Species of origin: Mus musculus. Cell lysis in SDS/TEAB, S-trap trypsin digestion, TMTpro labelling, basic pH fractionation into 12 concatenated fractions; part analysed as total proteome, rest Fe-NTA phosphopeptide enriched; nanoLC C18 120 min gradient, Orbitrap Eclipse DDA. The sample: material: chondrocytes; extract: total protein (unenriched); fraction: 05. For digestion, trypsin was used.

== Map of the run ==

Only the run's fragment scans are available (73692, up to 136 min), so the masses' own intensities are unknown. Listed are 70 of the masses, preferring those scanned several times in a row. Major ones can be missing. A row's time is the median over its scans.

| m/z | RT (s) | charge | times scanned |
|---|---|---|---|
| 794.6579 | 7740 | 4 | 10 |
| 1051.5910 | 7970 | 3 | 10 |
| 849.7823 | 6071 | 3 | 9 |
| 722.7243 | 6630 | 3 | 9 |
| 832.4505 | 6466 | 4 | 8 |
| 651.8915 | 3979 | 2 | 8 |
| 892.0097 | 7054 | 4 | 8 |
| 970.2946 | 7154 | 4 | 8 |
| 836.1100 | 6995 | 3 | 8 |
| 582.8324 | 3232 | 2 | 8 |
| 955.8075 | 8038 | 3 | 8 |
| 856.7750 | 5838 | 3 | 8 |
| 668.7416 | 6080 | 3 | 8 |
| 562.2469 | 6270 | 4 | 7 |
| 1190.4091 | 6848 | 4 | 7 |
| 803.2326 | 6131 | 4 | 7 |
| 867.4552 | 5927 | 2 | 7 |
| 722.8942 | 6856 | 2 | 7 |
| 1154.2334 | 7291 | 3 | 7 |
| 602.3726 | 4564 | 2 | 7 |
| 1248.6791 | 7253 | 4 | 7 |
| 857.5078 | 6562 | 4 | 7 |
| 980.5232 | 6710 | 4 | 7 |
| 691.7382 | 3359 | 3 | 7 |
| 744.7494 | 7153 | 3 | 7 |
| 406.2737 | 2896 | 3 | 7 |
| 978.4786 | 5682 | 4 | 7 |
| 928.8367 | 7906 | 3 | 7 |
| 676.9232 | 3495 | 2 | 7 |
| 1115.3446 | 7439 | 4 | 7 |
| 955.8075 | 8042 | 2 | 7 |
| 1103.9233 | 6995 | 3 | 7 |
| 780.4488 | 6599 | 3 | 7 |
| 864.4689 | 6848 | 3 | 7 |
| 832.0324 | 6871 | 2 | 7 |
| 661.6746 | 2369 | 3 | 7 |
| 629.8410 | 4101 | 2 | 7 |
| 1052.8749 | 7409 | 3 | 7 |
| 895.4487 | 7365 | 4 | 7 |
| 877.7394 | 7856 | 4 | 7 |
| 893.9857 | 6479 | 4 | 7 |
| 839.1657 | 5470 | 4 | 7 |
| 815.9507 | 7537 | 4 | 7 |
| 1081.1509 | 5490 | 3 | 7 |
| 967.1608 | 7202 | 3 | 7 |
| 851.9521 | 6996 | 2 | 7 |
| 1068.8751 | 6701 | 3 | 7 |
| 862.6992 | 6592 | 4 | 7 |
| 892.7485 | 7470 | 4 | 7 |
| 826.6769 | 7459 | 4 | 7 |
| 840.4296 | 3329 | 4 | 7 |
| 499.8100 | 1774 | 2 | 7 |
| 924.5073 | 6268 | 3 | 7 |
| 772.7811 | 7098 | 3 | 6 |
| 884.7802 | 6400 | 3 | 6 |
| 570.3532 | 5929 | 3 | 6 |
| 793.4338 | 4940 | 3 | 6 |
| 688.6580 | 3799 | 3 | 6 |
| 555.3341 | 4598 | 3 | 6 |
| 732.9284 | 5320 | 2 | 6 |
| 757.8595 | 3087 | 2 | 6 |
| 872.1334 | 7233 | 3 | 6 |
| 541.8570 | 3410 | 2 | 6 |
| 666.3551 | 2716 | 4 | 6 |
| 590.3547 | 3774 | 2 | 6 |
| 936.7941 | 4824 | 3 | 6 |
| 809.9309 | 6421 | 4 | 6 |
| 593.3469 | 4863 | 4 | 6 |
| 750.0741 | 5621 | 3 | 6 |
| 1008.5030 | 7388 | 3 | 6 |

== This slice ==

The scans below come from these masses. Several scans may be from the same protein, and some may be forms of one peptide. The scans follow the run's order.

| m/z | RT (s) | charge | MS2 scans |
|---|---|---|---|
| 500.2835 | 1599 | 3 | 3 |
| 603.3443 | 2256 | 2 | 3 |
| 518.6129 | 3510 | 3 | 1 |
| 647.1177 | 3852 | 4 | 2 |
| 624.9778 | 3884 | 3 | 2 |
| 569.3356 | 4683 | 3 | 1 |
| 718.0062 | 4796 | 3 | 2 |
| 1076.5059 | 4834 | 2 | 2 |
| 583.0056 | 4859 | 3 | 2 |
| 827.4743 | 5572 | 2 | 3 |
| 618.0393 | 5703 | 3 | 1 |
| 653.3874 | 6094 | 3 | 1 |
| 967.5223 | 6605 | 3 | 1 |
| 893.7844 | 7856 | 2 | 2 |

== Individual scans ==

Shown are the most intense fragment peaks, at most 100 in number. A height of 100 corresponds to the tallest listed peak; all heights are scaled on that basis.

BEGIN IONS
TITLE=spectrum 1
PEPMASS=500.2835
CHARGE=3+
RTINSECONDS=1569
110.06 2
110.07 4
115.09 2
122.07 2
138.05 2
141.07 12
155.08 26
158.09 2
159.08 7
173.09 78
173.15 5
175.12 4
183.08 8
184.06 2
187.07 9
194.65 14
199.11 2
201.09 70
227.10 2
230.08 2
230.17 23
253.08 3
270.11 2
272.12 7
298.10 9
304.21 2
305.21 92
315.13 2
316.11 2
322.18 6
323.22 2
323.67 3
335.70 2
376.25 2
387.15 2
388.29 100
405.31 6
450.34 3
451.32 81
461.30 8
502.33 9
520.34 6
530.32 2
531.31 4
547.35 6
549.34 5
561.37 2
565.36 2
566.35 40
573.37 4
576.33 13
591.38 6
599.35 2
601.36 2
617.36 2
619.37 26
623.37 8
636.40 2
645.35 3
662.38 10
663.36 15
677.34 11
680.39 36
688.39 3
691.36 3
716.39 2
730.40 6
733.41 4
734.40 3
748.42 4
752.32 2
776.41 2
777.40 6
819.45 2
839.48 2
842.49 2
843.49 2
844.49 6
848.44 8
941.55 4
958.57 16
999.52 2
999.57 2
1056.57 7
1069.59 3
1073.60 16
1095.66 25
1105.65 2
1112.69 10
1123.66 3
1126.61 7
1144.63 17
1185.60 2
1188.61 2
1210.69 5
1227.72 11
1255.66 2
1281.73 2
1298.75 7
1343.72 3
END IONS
Possible peptides:
1) AEADK(+304.21)NDK(+304.21) [99%]
Fragment annotation: 173.09 (a2) | 183.08 (b2-18) | 201.09 (b2) | 272.12 (b3) | 298.10 (int. EAD-18) | 305.21 (intact tag) | 316.11 (int. EAD) | 387.15 (b4) | 451.32 (y1) | 566.35 (y2) | 619.37 (int. ADK(+304.21)) | 662.38 (y3-18) | 663.36 (y3-17) | 680.39 (y3) | 733.41 (int. ADK(+304.21)N) | 748.42 (int. EADK(+304.21)) | 777.40 (int. DK(+304.21)ND) | 819.45 (b5) | 1095.66 (y4-17) | 1112.69 (y4) | 1210.69 (y5-17) | 1227.72 (y5) | 1281.73 (y6-17) | 1298.75 (y6)

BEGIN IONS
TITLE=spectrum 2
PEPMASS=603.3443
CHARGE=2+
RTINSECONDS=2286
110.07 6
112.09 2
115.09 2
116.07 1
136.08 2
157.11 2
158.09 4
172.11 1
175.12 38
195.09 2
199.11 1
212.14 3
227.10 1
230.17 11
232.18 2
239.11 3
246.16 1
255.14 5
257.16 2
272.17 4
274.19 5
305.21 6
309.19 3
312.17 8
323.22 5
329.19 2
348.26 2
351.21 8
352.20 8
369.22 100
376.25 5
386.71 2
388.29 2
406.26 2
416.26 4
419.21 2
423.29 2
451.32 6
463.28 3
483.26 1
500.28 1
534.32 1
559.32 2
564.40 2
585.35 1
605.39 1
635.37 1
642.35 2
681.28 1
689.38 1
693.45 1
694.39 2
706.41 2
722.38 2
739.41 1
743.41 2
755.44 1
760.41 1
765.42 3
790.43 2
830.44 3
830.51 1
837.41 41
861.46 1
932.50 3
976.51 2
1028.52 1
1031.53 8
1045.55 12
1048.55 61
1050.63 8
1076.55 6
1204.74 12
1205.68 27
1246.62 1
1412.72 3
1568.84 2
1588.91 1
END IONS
Possible peptides:
1) (+304.21)-ASATAPEVR [90%]
Fragment annotation: 112.09 (imm(R-17)) | 157.11 (y1-18) | 158.09 (y1-17) | 175.12 (y1) | 257.16 (y2-17) | 274.19 (y2) | 305.21 (intact tag) | 348.26 (a1) | 376.25 (b1) | 463.28 (b2) | 483.26 (y4-17) | 500.28 (y4) | 534.32 (b3) | 635.37 (b4) | 706.41 (b5) | 743.41 (y7) | 830.44 (y8) | 932.50 (b7) | 1205.68 (parent)

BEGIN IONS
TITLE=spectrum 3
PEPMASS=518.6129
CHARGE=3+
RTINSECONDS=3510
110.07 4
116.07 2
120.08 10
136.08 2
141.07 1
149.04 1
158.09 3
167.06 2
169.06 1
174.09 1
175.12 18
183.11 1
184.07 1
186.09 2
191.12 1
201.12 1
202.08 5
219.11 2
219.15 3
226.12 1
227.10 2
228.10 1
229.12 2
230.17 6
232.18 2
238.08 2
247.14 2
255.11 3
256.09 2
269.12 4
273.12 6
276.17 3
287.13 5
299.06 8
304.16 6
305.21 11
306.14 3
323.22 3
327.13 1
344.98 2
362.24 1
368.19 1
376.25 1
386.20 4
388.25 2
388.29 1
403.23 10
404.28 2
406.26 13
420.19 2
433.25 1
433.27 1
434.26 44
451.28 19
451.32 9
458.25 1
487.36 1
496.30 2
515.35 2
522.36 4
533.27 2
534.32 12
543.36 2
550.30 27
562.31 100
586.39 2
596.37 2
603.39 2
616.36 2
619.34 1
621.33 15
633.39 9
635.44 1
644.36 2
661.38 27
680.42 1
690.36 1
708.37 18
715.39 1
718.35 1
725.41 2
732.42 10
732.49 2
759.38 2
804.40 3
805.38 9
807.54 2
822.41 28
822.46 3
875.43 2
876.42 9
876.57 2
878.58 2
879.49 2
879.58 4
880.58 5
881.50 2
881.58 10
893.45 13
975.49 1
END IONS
Possible peptides:
1) (+304.21)-EQVANSAFVER [99%]
Fragment annotation: 120.08 (imm(F)) | 158.09 (y1-17) | 174.09 (int. NS-28) | 175.12 (y1) | 184.07 (int. NS-18) | 186.09 (int. AN) | 191.12 (int. AF-28) | 201.12 (int. VE-28) | 202.08 (int. NS) | 219.11 (int. AF) | 219.15 (int. FV-28) | 229.12 (int. VE) | 247.14 (int. FV) | 255.11 (int. ANS-18) | 273.12 (int. ANS) | 287.13 (y2-17) | 304.16 (y2) | 305.21 (intact tag) | 306.14 (int. SAF) | 386.20 (y3-17) | 403.23 (y3) | 406.26 (a1) | 420.19 (int. NSAF) | 434.26 (b1) | 533.27 (y4-17) | 534.32 (a2) | 550.30 (y4) | 562.31 (b2) | 621.33 (y5) | 633.39 (a3) | 644.36 (b3-17) | 661.38 (b3) | 690.36 (y6-18) | 708.37 (y6) | 715.39 (b4-17) | 732.42 (b4) | 804.40 (y7-18) | 805.38 (y7-17) | 822.41 (y7) | 875.43 (y8-18) | 876.42 (y8-17) | 893.45 (y8) | 975.49 (y9-17)

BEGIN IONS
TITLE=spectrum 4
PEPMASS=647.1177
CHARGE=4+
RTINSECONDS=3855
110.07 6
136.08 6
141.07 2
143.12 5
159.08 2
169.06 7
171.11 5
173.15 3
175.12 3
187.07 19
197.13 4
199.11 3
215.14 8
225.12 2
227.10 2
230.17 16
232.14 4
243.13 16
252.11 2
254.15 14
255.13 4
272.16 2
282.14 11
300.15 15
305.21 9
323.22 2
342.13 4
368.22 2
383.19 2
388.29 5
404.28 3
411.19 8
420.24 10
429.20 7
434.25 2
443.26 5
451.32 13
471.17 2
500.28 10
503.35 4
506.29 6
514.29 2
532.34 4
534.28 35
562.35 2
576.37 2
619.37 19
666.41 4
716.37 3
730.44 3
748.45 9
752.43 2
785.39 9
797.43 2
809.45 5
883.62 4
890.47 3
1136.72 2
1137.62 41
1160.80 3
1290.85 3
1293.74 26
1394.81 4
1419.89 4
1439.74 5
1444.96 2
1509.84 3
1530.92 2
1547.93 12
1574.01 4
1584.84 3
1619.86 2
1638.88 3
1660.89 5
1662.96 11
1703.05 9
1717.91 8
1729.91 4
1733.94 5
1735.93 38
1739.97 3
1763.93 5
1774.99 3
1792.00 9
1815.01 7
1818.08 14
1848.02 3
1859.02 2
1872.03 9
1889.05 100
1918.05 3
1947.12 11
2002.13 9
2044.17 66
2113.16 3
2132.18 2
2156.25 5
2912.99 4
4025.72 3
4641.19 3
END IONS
Possible peptides:
1) EGLELPEDEEEK(+304.21)K(+304.21)K(+304.21) [99%]
Fragment annotation: 159.08 (a2) | 169.06 (b2-18) | 187.07 (b2) | 272.16 (a3) | 282.14 (b3-18) | 300.15 (b3) | 305.21 (intact tag) | 342.13 (int. PED) | 411.19 (b4-18) | 429.20 (b4) | 451.32 (y1) | 471.17 (int. PEDE) | 883.62 (y2) | 1444.96 (y4) | 1574.01 (y5) | 1703.05 (y6) | 1818.08 (y7) | 1947.12 (y8) | 2044.17 (y9)

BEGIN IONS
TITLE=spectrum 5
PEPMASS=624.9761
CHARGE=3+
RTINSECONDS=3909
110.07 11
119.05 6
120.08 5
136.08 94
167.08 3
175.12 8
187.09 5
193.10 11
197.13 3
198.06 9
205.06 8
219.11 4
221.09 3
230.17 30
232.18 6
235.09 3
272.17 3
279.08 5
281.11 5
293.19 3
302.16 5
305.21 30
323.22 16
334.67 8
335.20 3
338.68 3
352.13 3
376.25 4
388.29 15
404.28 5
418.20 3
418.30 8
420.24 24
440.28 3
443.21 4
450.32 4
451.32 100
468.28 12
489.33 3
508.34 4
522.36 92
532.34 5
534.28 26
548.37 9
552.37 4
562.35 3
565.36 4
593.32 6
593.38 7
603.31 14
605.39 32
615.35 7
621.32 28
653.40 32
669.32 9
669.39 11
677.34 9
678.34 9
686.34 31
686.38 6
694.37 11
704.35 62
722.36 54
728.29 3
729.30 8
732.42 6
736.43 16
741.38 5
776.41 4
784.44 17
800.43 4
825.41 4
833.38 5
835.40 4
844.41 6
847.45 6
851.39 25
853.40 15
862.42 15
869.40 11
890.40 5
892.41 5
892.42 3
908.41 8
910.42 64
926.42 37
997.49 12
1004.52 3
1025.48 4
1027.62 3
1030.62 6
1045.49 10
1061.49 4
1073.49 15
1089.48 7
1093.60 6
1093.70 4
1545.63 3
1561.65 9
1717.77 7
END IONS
Possible peptides:
1) (+304.21)-DNSTM(+15.99)GYMMAK(+304.21) [45%]
2) (+304.21)-DNSTMGYMM(+15.99)AK(+304.21) [35%]
3) (+304.21)-DNSTMGYM(+15.99)MAK(+304.21) [20%]
The site of the modification is ambiguous.
Fragment annotation (first sequence): 136.08 (imm(Y)) | 193.10 (int. GY-28) | 205.06 (int. M(+15.99)G) | 221.09 (int. GY) | 305.21 (intact tag) | 352.13 (int. GYM) | 420.24 (b1) | 451.32 (y1) | 522.36 (y2) | 534.28 (b2) | 593.32 (a3) | 603.31 (b3-18) | 621.32 (b3) | 653.40 (y3) | 694.37 (a4) | 704.35 (b4-18) | 722.36 (b4) | 784.44 (y4) | 851.39 (b5-18) | 862.42 (b6-64) | 869.40 (b5) | 908.41 (b6-18) | 926.42 (b6) | 1004.52 (y6) | 1025.48 (b7-64) | 1061.49 (a7) | 1089.48 (b7)

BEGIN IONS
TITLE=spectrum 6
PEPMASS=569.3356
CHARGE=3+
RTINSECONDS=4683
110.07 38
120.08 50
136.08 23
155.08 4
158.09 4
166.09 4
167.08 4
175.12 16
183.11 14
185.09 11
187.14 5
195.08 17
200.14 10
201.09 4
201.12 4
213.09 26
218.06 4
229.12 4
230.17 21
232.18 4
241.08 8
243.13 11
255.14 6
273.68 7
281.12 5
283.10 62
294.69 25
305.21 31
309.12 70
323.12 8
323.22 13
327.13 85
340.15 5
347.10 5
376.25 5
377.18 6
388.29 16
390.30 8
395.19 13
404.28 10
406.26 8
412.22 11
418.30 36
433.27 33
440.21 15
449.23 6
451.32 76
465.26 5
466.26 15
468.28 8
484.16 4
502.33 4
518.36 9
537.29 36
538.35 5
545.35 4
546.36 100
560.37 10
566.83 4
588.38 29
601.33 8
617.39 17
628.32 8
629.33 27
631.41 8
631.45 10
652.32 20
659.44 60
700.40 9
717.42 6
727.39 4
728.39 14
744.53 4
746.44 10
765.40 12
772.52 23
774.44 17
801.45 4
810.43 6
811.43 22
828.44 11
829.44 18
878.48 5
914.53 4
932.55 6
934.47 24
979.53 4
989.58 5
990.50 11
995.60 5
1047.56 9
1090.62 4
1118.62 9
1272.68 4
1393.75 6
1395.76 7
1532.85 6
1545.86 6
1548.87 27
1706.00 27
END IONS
Possible peptides:
1) (+304.21)-LQLLC(+57.02)GEHK(+304.21) [99%]
Fragment annotation: 110.07 (imm(H)) | 294.69 (y2^2+) | 305.21 (intact tag) | 347.10 (int. C(+57.02)GE) | 390.30 (a1) | 418.30 (b1) | 451.32 (y1) | 484.16 (int. C(+57.02)GEH) | 518.36 (a2) | 546.36 (b2) | 588.38 (y2) | 631.45 (a3) | 659.44 (b3) | 700.40 (y3-17) | 717.42 (y3) | 744.53 (a4) | 772.52 (b4) | 774.44 (y4) | 932.55 (b5) | 934.47 (y5) | 989.58 (b6) | 1047.56 (y6) | 1090.62 (a7) | 1118.62 (b7) | 1706.00 (parent)

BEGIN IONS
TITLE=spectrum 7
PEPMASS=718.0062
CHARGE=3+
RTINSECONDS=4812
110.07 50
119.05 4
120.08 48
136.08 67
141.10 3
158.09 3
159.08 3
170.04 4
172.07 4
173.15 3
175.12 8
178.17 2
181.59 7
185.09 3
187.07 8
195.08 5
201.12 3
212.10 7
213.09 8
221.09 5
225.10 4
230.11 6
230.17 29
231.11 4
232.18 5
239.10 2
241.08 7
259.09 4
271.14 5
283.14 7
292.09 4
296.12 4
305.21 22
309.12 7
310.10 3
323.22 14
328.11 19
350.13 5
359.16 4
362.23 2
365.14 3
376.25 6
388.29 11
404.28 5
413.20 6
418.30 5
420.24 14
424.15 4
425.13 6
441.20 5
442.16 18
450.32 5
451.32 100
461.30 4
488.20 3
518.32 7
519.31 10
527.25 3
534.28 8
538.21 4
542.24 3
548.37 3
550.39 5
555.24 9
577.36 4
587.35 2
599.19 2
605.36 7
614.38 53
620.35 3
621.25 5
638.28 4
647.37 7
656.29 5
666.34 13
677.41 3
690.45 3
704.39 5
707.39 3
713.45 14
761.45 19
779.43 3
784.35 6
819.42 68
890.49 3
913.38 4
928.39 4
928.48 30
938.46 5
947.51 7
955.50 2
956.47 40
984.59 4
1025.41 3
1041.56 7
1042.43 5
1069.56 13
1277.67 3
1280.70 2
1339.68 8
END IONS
Possible peptides:
1) NPDDITQEEYGEFYK(+304.21) [99%]
Fragment annotation: 120.08 (imm(F)) | 136.08 (imm(Y)) | 195.08 (b2-17) | 212.10 (b2) | 305.21 (intact tag) | 309.12 (b3-18) | 310.10 (b3-17) | 328.11 (int. PDD) | 350.13 (int. EYG) | 359.16 (int. TQE) | 424.15 (b4-18) | 425.13 (b4-17) | 441.20 (int. PDDI) | 442.16 (b4) | 451.32 (y1) | 488.20 (int. TQEE) | 527.25 (a5) | 538.21 (b5-17) | 542.24 (int. PDDIT) | 555.24 (b5) | 614.38 (y2) | 638.28 (b6-18) | 656.29 (b6) | 761.45 (y3) | 784.35 (b7) | 890.49 (y4) | 913.38 (b8) | 947.51 (y5) | 1025.41 (b9-17) | 1042.43 (b9)

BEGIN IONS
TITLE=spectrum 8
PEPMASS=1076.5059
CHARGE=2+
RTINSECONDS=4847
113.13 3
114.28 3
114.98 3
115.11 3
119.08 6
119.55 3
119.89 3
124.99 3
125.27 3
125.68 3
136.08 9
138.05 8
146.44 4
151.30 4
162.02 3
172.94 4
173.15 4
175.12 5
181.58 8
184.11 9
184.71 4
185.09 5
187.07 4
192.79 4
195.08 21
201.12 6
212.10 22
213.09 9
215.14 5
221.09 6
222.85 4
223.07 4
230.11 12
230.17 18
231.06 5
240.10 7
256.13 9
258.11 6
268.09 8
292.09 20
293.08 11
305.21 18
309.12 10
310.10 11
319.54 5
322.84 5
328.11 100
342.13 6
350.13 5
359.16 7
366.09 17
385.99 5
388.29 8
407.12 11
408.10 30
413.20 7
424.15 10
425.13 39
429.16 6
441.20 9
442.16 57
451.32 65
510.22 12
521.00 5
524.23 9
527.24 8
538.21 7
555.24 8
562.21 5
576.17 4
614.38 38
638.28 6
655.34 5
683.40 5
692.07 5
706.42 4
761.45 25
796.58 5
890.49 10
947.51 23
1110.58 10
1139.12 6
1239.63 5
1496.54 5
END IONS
Same neutral mass as scan 7, at another charge. Shared peaks include scan 7's b2, b4, b5, y1, y2, y3, y4 and y5.
Possible peptides:
1) NPDDITQEEYGEFYK(+304.21) [99%]
Fragment annotation: 136.08 (imm(Y)) | 184.11 (a2) | 185.09 (int. PD-28) | 187.07 (int. GE) | 195.08 (b2-17) | 212.10 (b2) | 213.09 (int. PD) | 215.14 (int. IT) | 221.09 (int. YG) | 230.11 (int. TQ) | 231.06 (int. DD) | 240.10 (int. QE-18) | 258.11 (int. QE) | 305.21 (intact tag) | 309.12 (b3-18) | 310.10 (b3-17) | 328.11 (int. PDD) | 350.13 (int. EYG) | 359.16 (int. TQE) | 424.15 (b4-18) | 425.13 (b4-17) | 441.20 (int. PDDI) | 442.16 (b4) | 451.32 (y1) | 527.24 (a5) | 538.21 (b5-17) | 555.24 (b5) | 614.38 (y2) | 638.28 (b6-18) | 761.45 (y3) | 890.49 (y4) | 947.51 (y5) | 1110.58 (y6) | 1239.63 (y7)

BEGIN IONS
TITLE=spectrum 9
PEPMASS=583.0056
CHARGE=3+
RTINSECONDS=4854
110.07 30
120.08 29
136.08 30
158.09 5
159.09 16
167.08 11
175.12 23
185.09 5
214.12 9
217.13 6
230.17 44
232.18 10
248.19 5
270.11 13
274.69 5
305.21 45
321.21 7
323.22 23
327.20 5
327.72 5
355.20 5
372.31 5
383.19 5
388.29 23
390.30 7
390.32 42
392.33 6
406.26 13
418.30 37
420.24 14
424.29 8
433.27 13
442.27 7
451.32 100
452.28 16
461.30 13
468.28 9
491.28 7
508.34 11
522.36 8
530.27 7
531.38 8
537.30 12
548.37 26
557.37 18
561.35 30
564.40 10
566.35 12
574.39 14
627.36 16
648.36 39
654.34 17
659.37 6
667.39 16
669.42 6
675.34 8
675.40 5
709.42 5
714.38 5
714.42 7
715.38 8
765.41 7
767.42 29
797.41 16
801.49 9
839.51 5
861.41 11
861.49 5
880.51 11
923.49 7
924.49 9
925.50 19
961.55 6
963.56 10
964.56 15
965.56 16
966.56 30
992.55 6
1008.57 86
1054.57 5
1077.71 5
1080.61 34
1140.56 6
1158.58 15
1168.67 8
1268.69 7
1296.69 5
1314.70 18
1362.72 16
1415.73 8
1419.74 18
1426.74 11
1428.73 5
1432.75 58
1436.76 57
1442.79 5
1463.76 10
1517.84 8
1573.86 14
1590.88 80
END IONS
Possible peptides:
1) (+304.21)-IRPFFDSEK(+304.21) [90%]
Fragment annotation: 120.08 (imm(F)) | 305.21 (intact tag) | 327.72 (b3-17^2+) | 390.30 (a1) | 418.30 (b1) | 451.32 (y1) | 530.27 (y6-17^2+) | 557.37 (b2-17) | 667.39 (y3) | 801.49 (b4-17) | 1080.61 (b6) | 1268.69 (a8) | 1296.69 (b8)

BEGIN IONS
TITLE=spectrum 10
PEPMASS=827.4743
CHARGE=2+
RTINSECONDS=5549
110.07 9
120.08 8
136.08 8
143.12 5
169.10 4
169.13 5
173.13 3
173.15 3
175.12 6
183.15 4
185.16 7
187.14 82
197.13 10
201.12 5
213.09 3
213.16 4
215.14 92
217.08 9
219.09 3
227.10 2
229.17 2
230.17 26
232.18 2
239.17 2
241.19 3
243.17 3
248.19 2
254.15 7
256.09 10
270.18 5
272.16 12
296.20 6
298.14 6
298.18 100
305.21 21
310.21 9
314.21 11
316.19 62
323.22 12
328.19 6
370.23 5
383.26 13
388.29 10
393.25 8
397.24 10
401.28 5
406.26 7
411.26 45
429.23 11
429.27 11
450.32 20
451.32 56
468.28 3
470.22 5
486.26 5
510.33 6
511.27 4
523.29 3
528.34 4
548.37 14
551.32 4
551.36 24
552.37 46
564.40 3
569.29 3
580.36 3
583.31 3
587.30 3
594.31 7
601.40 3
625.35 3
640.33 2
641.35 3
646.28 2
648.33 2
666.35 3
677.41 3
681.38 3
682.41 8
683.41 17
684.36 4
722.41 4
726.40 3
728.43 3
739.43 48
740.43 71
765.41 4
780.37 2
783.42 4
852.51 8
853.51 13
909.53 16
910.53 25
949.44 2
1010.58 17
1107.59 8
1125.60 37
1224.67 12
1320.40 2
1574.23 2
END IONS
Possible peptides:
1) TLTIVDTGIGMTK(+304.21) [50%]
2) TLTLVDTGIGMTK(+304.21) [50%]
Mass alone cannot separate the I and L versions.
Fragment annotation (first sequence): 185.16 (int. IV-28) | 187.14 (a2) | 197.13 (b2-18) | 213.16 (int. IV) | 215.14 (b2) | 217.08 (int. DT) | 254.15 (int. TGI-18) | 272.16 (int. TGI) | 296.20 (int. TIV-18) | 298.18 (b3-18) | 305.21 (intact tag) | 314.21 (int. TIV) | 316.19 (b3) | 328.19 (int. IVD) | 401.28 (a4) | 411.26 (b4-18) | 429.23 (int. TIVD) | 429.27 (b4) | 451.32 (y1) | 510.33 (b5-18) | 528.34 (b5) | 552.37 (y2) | 625.35 (b6-18) | 683.41 (y3) | 722.41 (y4-18) | 726.40 (b7-18) | 740.43 (y4) | 783.42 (b8-18) | 853.51 (y5) | 910.53 (y6)

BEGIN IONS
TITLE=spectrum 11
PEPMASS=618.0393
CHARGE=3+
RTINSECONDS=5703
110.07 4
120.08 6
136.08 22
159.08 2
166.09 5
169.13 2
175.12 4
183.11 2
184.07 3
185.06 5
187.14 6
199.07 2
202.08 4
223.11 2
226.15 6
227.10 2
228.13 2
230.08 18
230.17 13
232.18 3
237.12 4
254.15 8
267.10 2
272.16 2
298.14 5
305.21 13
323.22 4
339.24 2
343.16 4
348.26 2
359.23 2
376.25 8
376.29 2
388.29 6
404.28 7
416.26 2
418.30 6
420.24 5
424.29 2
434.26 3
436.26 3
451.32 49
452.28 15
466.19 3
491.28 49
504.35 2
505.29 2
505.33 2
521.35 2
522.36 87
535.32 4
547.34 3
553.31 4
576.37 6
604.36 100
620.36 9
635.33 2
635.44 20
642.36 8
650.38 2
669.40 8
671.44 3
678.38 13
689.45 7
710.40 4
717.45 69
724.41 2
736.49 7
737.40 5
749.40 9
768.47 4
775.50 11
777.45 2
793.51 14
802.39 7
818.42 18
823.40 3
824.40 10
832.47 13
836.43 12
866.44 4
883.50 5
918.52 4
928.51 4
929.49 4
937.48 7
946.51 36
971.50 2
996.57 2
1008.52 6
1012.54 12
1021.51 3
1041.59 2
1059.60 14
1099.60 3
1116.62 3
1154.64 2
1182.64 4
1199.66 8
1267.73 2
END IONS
Possible peptides:
1) (+304.21)-ADLIN(+0.98)NLGTIAK(+304.21) [95%]
Fragment annotation: 159.08 (int. GT) | 202.08 (int. N(+0.98)N-28) | 228.13 (int. NL) | 230.08 (int. N(+0.98)N) | 254.15 (int. LGT-18) | 272.16 (int. LGT) | 305.21 (intact tag) | 343.16 (int. IN(+0.98)N) | 348.26 (a1) | 376.25 (b1) | 451.32 (y1) | 491.28 (b2) | 505.33 (y2-17) | 522.36 (y2) | 576.37 (a3) | 604.36 (b3) | 635.44 (y3) | 689.45 (a4) | 717.45 (b4) | 736.49 (y4) | 775.50 (y5-18) | 793.51 (y5) | 832.47 (b5) | 918.52 (a6) | 928.51 (b6-18) | 929.49 (b6-17) | 946.51 (b6) | 1041.59 (b7-18) | 1059.60 (b7) | 1099.60 (b8-17) | 1116.62 (b8) | 1199.66 (b9-18)

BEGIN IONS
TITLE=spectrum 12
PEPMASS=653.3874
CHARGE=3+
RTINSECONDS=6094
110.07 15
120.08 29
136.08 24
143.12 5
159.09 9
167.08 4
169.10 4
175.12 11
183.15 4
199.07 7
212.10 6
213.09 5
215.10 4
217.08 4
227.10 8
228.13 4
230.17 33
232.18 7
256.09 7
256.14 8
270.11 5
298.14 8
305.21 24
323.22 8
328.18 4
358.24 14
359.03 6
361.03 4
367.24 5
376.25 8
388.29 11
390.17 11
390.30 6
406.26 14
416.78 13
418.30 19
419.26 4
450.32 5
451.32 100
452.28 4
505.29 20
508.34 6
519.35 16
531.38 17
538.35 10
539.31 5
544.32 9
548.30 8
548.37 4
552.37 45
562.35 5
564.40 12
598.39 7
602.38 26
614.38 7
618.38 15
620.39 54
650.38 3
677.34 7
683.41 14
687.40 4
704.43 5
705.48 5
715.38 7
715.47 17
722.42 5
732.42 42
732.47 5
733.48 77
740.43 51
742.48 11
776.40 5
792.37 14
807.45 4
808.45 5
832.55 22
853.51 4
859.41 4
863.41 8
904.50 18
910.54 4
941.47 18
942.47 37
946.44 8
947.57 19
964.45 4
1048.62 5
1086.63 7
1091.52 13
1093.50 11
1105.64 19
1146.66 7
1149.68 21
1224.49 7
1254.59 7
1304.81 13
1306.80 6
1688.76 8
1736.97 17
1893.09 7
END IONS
Possible peptides:
1) (+304.21)-TLTIVDTGIGMTK(+304.21) [50%]
2) (+304.21)-TLTLVDTGIGMTK(+304.21) [50%]
Mass alone cannot separate the I and L versions.
Fragment annotation (first sequence): 228.13 (int. GIG) | 305.21 (intact tag) | 328.18 (int. IVD) | 406.26 (b1) | 451.32 (y1) | 519.35 (b2) | 552.37 (y2) | 602.38 (b3-18) | 620.39 (b3) | 683.41 (y3) | 705.48 (a4) | 715.47 (b4-18) | 722.42 (y4-18) | 733.48 (b4) | 740.43 (y4) | 832.55 (b5) | 853.51 (y5) | 910.54 (y6) | 947.57 (b6) | 1048.62 (b7) | 1105.64 (b8)

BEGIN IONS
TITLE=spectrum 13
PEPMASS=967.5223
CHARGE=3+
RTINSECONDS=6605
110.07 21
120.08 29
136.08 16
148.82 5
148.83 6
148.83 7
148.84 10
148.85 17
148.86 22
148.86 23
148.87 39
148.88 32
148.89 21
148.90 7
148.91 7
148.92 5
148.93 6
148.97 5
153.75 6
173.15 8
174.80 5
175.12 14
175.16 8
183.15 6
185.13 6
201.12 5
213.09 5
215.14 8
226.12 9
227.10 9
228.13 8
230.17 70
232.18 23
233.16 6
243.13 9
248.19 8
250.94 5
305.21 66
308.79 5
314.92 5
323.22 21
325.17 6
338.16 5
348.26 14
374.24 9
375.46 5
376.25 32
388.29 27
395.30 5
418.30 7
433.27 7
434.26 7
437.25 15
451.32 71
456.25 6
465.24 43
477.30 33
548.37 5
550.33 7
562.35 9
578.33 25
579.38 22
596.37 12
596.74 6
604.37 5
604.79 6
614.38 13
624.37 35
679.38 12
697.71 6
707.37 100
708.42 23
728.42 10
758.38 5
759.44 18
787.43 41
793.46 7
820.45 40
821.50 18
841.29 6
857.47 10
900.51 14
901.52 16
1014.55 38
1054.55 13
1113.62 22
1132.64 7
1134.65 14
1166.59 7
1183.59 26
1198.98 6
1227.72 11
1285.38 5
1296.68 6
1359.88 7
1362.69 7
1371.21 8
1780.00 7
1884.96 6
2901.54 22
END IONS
Possible peptides:
1) (+304.21)-C(+57.02)LELFSELAEDK(+304.21)ENYK(+304.21) [99%]
Fragment annotation: 120.08 (imm(F)) | 136.08 (imm(Y)) | 305.21 (intact tag) | 437.25 (a1) | 451.32 (y1) | 465.24 (b1) | 550.33 (a2) | 578.33 (b2) | 596.37 (y2-18) | 614.38 (y2) | 679.38 (a3) | 707.37 (b3) | 728.42 (y3) | 820.45 (b4) | 857.47 (y4) | 1054.55 (b6) | 1183.59 (b7) | 1296.68 (b8)

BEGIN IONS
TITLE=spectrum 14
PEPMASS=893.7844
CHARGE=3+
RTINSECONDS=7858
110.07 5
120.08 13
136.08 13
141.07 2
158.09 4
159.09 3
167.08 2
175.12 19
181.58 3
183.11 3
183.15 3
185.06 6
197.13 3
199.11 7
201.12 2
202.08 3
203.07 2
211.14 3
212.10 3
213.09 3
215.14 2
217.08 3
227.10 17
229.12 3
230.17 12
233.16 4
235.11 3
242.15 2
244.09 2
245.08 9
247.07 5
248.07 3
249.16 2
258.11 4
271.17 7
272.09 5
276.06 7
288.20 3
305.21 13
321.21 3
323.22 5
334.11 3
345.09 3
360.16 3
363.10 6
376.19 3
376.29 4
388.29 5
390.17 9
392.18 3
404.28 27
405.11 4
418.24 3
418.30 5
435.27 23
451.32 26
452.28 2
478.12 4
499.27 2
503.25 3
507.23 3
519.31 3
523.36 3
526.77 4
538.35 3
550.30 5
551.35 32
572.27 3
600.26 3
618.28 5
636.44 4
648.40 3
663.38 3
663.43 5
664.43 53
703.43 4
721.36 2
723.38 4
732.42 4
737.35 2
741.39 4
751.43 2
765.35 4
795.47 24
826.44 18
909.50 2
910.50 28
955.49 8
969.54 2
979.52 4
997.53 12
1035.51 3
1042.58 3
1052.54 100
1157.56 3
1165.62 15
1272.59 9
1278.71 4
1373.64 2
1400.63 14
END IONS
Possible peptides:
1) (+304.21)-VFIMDSC(+57.02)DELIPEYLN(+0.98)FIR [99%]
Fragment annotation: 120.08 (imm(F)) | 136.08 (imm(Y)) | 158.09 (y1-17) | 175.12 (y1) | 183.15 (int. IP-28) | 185.06 (int. DS-18) | 199.11 (int. PE-28) | 201.12 (int. LN(+0.98)-28) | 203.07 (int. DS) | 211.14 (int. IP) | 217.08 (int. DE-28) | 227.10 (int. PE) | 229.12 (int. LN(+0.98)) | 245.08 (int. DE) | 247.07 (int. MD) | 248.07 (int. SC(+57.02)) | 271.17 (y2-17) | 276.06 (int. C(+57.02)D) | 288.20 (y2) | 305.21 (intact tag) | 334.11 (int. MDS) | 345.09 (int. DSC(+57.02)-18) | 360.16 (int. IMD) | 363.10 (int. DSC(+57.02)) | 376.19 (int. LN(+0.98)F) | 376.29 (a1) | 390.17 (int. PEY) | 392.18 (int. YLN(+0.98)) | 404.28 (b1) | 405.11 (int. C(+57.02)DE) | 418.24 (y3-17) | 435.27 (y3) | 478.12 (int. DSC(+57.02)D) | 503.25 (int. IPEY) | 507.23 (int. FIMD) | 523.36 (a2) | 526.77 (y8^2+) | 550.30 (y4) | 551.35 (b2) | 618.28 (int. PEYLN(+0.98)) | 636.44 (a3) | 663.38 (y5) | 664.43 (b3) | 765.35 (int. PEYLN(+0.98)F) | 795.47 (b4) | 826.44 (y6) | 910.50 (b5) | 955.49 (y7) | 969.54 (a6) | 979.52 (b6-18) | 997.53 (b6) | 1035.51 (y8-17) | 1052.54 (y8) | 1157.56 (b7) | 1165.62 (y9) | 1272.59 (b8) | 1278.71 (y10)

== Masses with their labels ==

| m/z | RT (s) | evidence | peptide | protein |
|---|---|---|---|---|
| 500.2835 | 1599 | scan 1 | AEADK(+304.21)NDK(+304.21) | Hsp90ab1 (or a close relative) |
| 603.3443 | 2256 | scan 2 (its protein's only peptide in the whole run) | (+304.21)-ASATAPEVR | Mrps30 (rests on one peptide) |
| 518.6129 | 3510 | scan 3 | (+304.21)-EQVANSAFVER | Hsp90ab1 |
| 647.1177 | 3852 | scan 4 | EGLELPEDEEEK(+304.21)K(+304.21)K(+304.21) | Hsp90ab1 (or a close relative) |
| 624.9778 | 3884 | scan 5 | (+304.21)-DNSTM(+15.99)GYMMAK(+304.21) (site uncertain) | Hsp90ab1 |
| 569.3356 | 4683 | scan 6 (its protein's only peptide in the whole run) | (+304.21)-LQLLC(+57.02)GEHK(+304.21) | Mtx1 (rests on one peptide) |
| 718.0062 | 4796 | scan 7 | NPDDITQEEYGEFYK(+304.21) | Hsp90ab1 |
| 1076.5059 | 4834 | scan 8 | NPDDITQEEYGEFYK(+304.21) | Hsp90ab1 |
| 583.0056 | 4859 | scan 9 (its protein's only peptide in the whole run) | (+304.21)-IRPFFDSEK(+304.21) | Mroh1 (rests on one peptide) |
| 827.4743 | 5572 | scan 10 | TLTIVDTGIGMTK(+304.21) (I or L uncertain) | Hsp90ab1 (or a close relative) |
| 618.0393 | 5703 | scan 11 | (+304.21)-ADLIN(+0.98)NLGTIAK(+304.21) | Hsp90ab1 (or a close relative) |
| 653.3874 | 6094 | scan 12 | (+304.21)-TLTIVDTGIGMTK(+304.21) (I or L uncertain) | Hsp90ab1 (or a close relative) |
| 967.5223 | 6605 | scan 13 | (+304.21)-C(+57.02)LELFSELAEDK(+304.21)ENYK(+304.21) | Hsp90ab1 |
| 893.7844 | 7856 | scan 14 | (+304.21)-VFIMDSC(+57.02)DELIPEYLN(+0.98)FIR | Hsp90ab1 |

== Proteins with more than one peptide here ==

- Scans 1, 3, 4, 5, 7, 8, 10, 11, 12, 13 and 14: 9 peptides of Heat shock protein HSP 90-beta (Hsp90ab1, P11499). These scans cover residues 83-107, 292-306, 360-378, 412-427, 492-502, 539-552, 613-623 and 642-649 of its 724 residues. 4 of the peptides could also come from a close relative.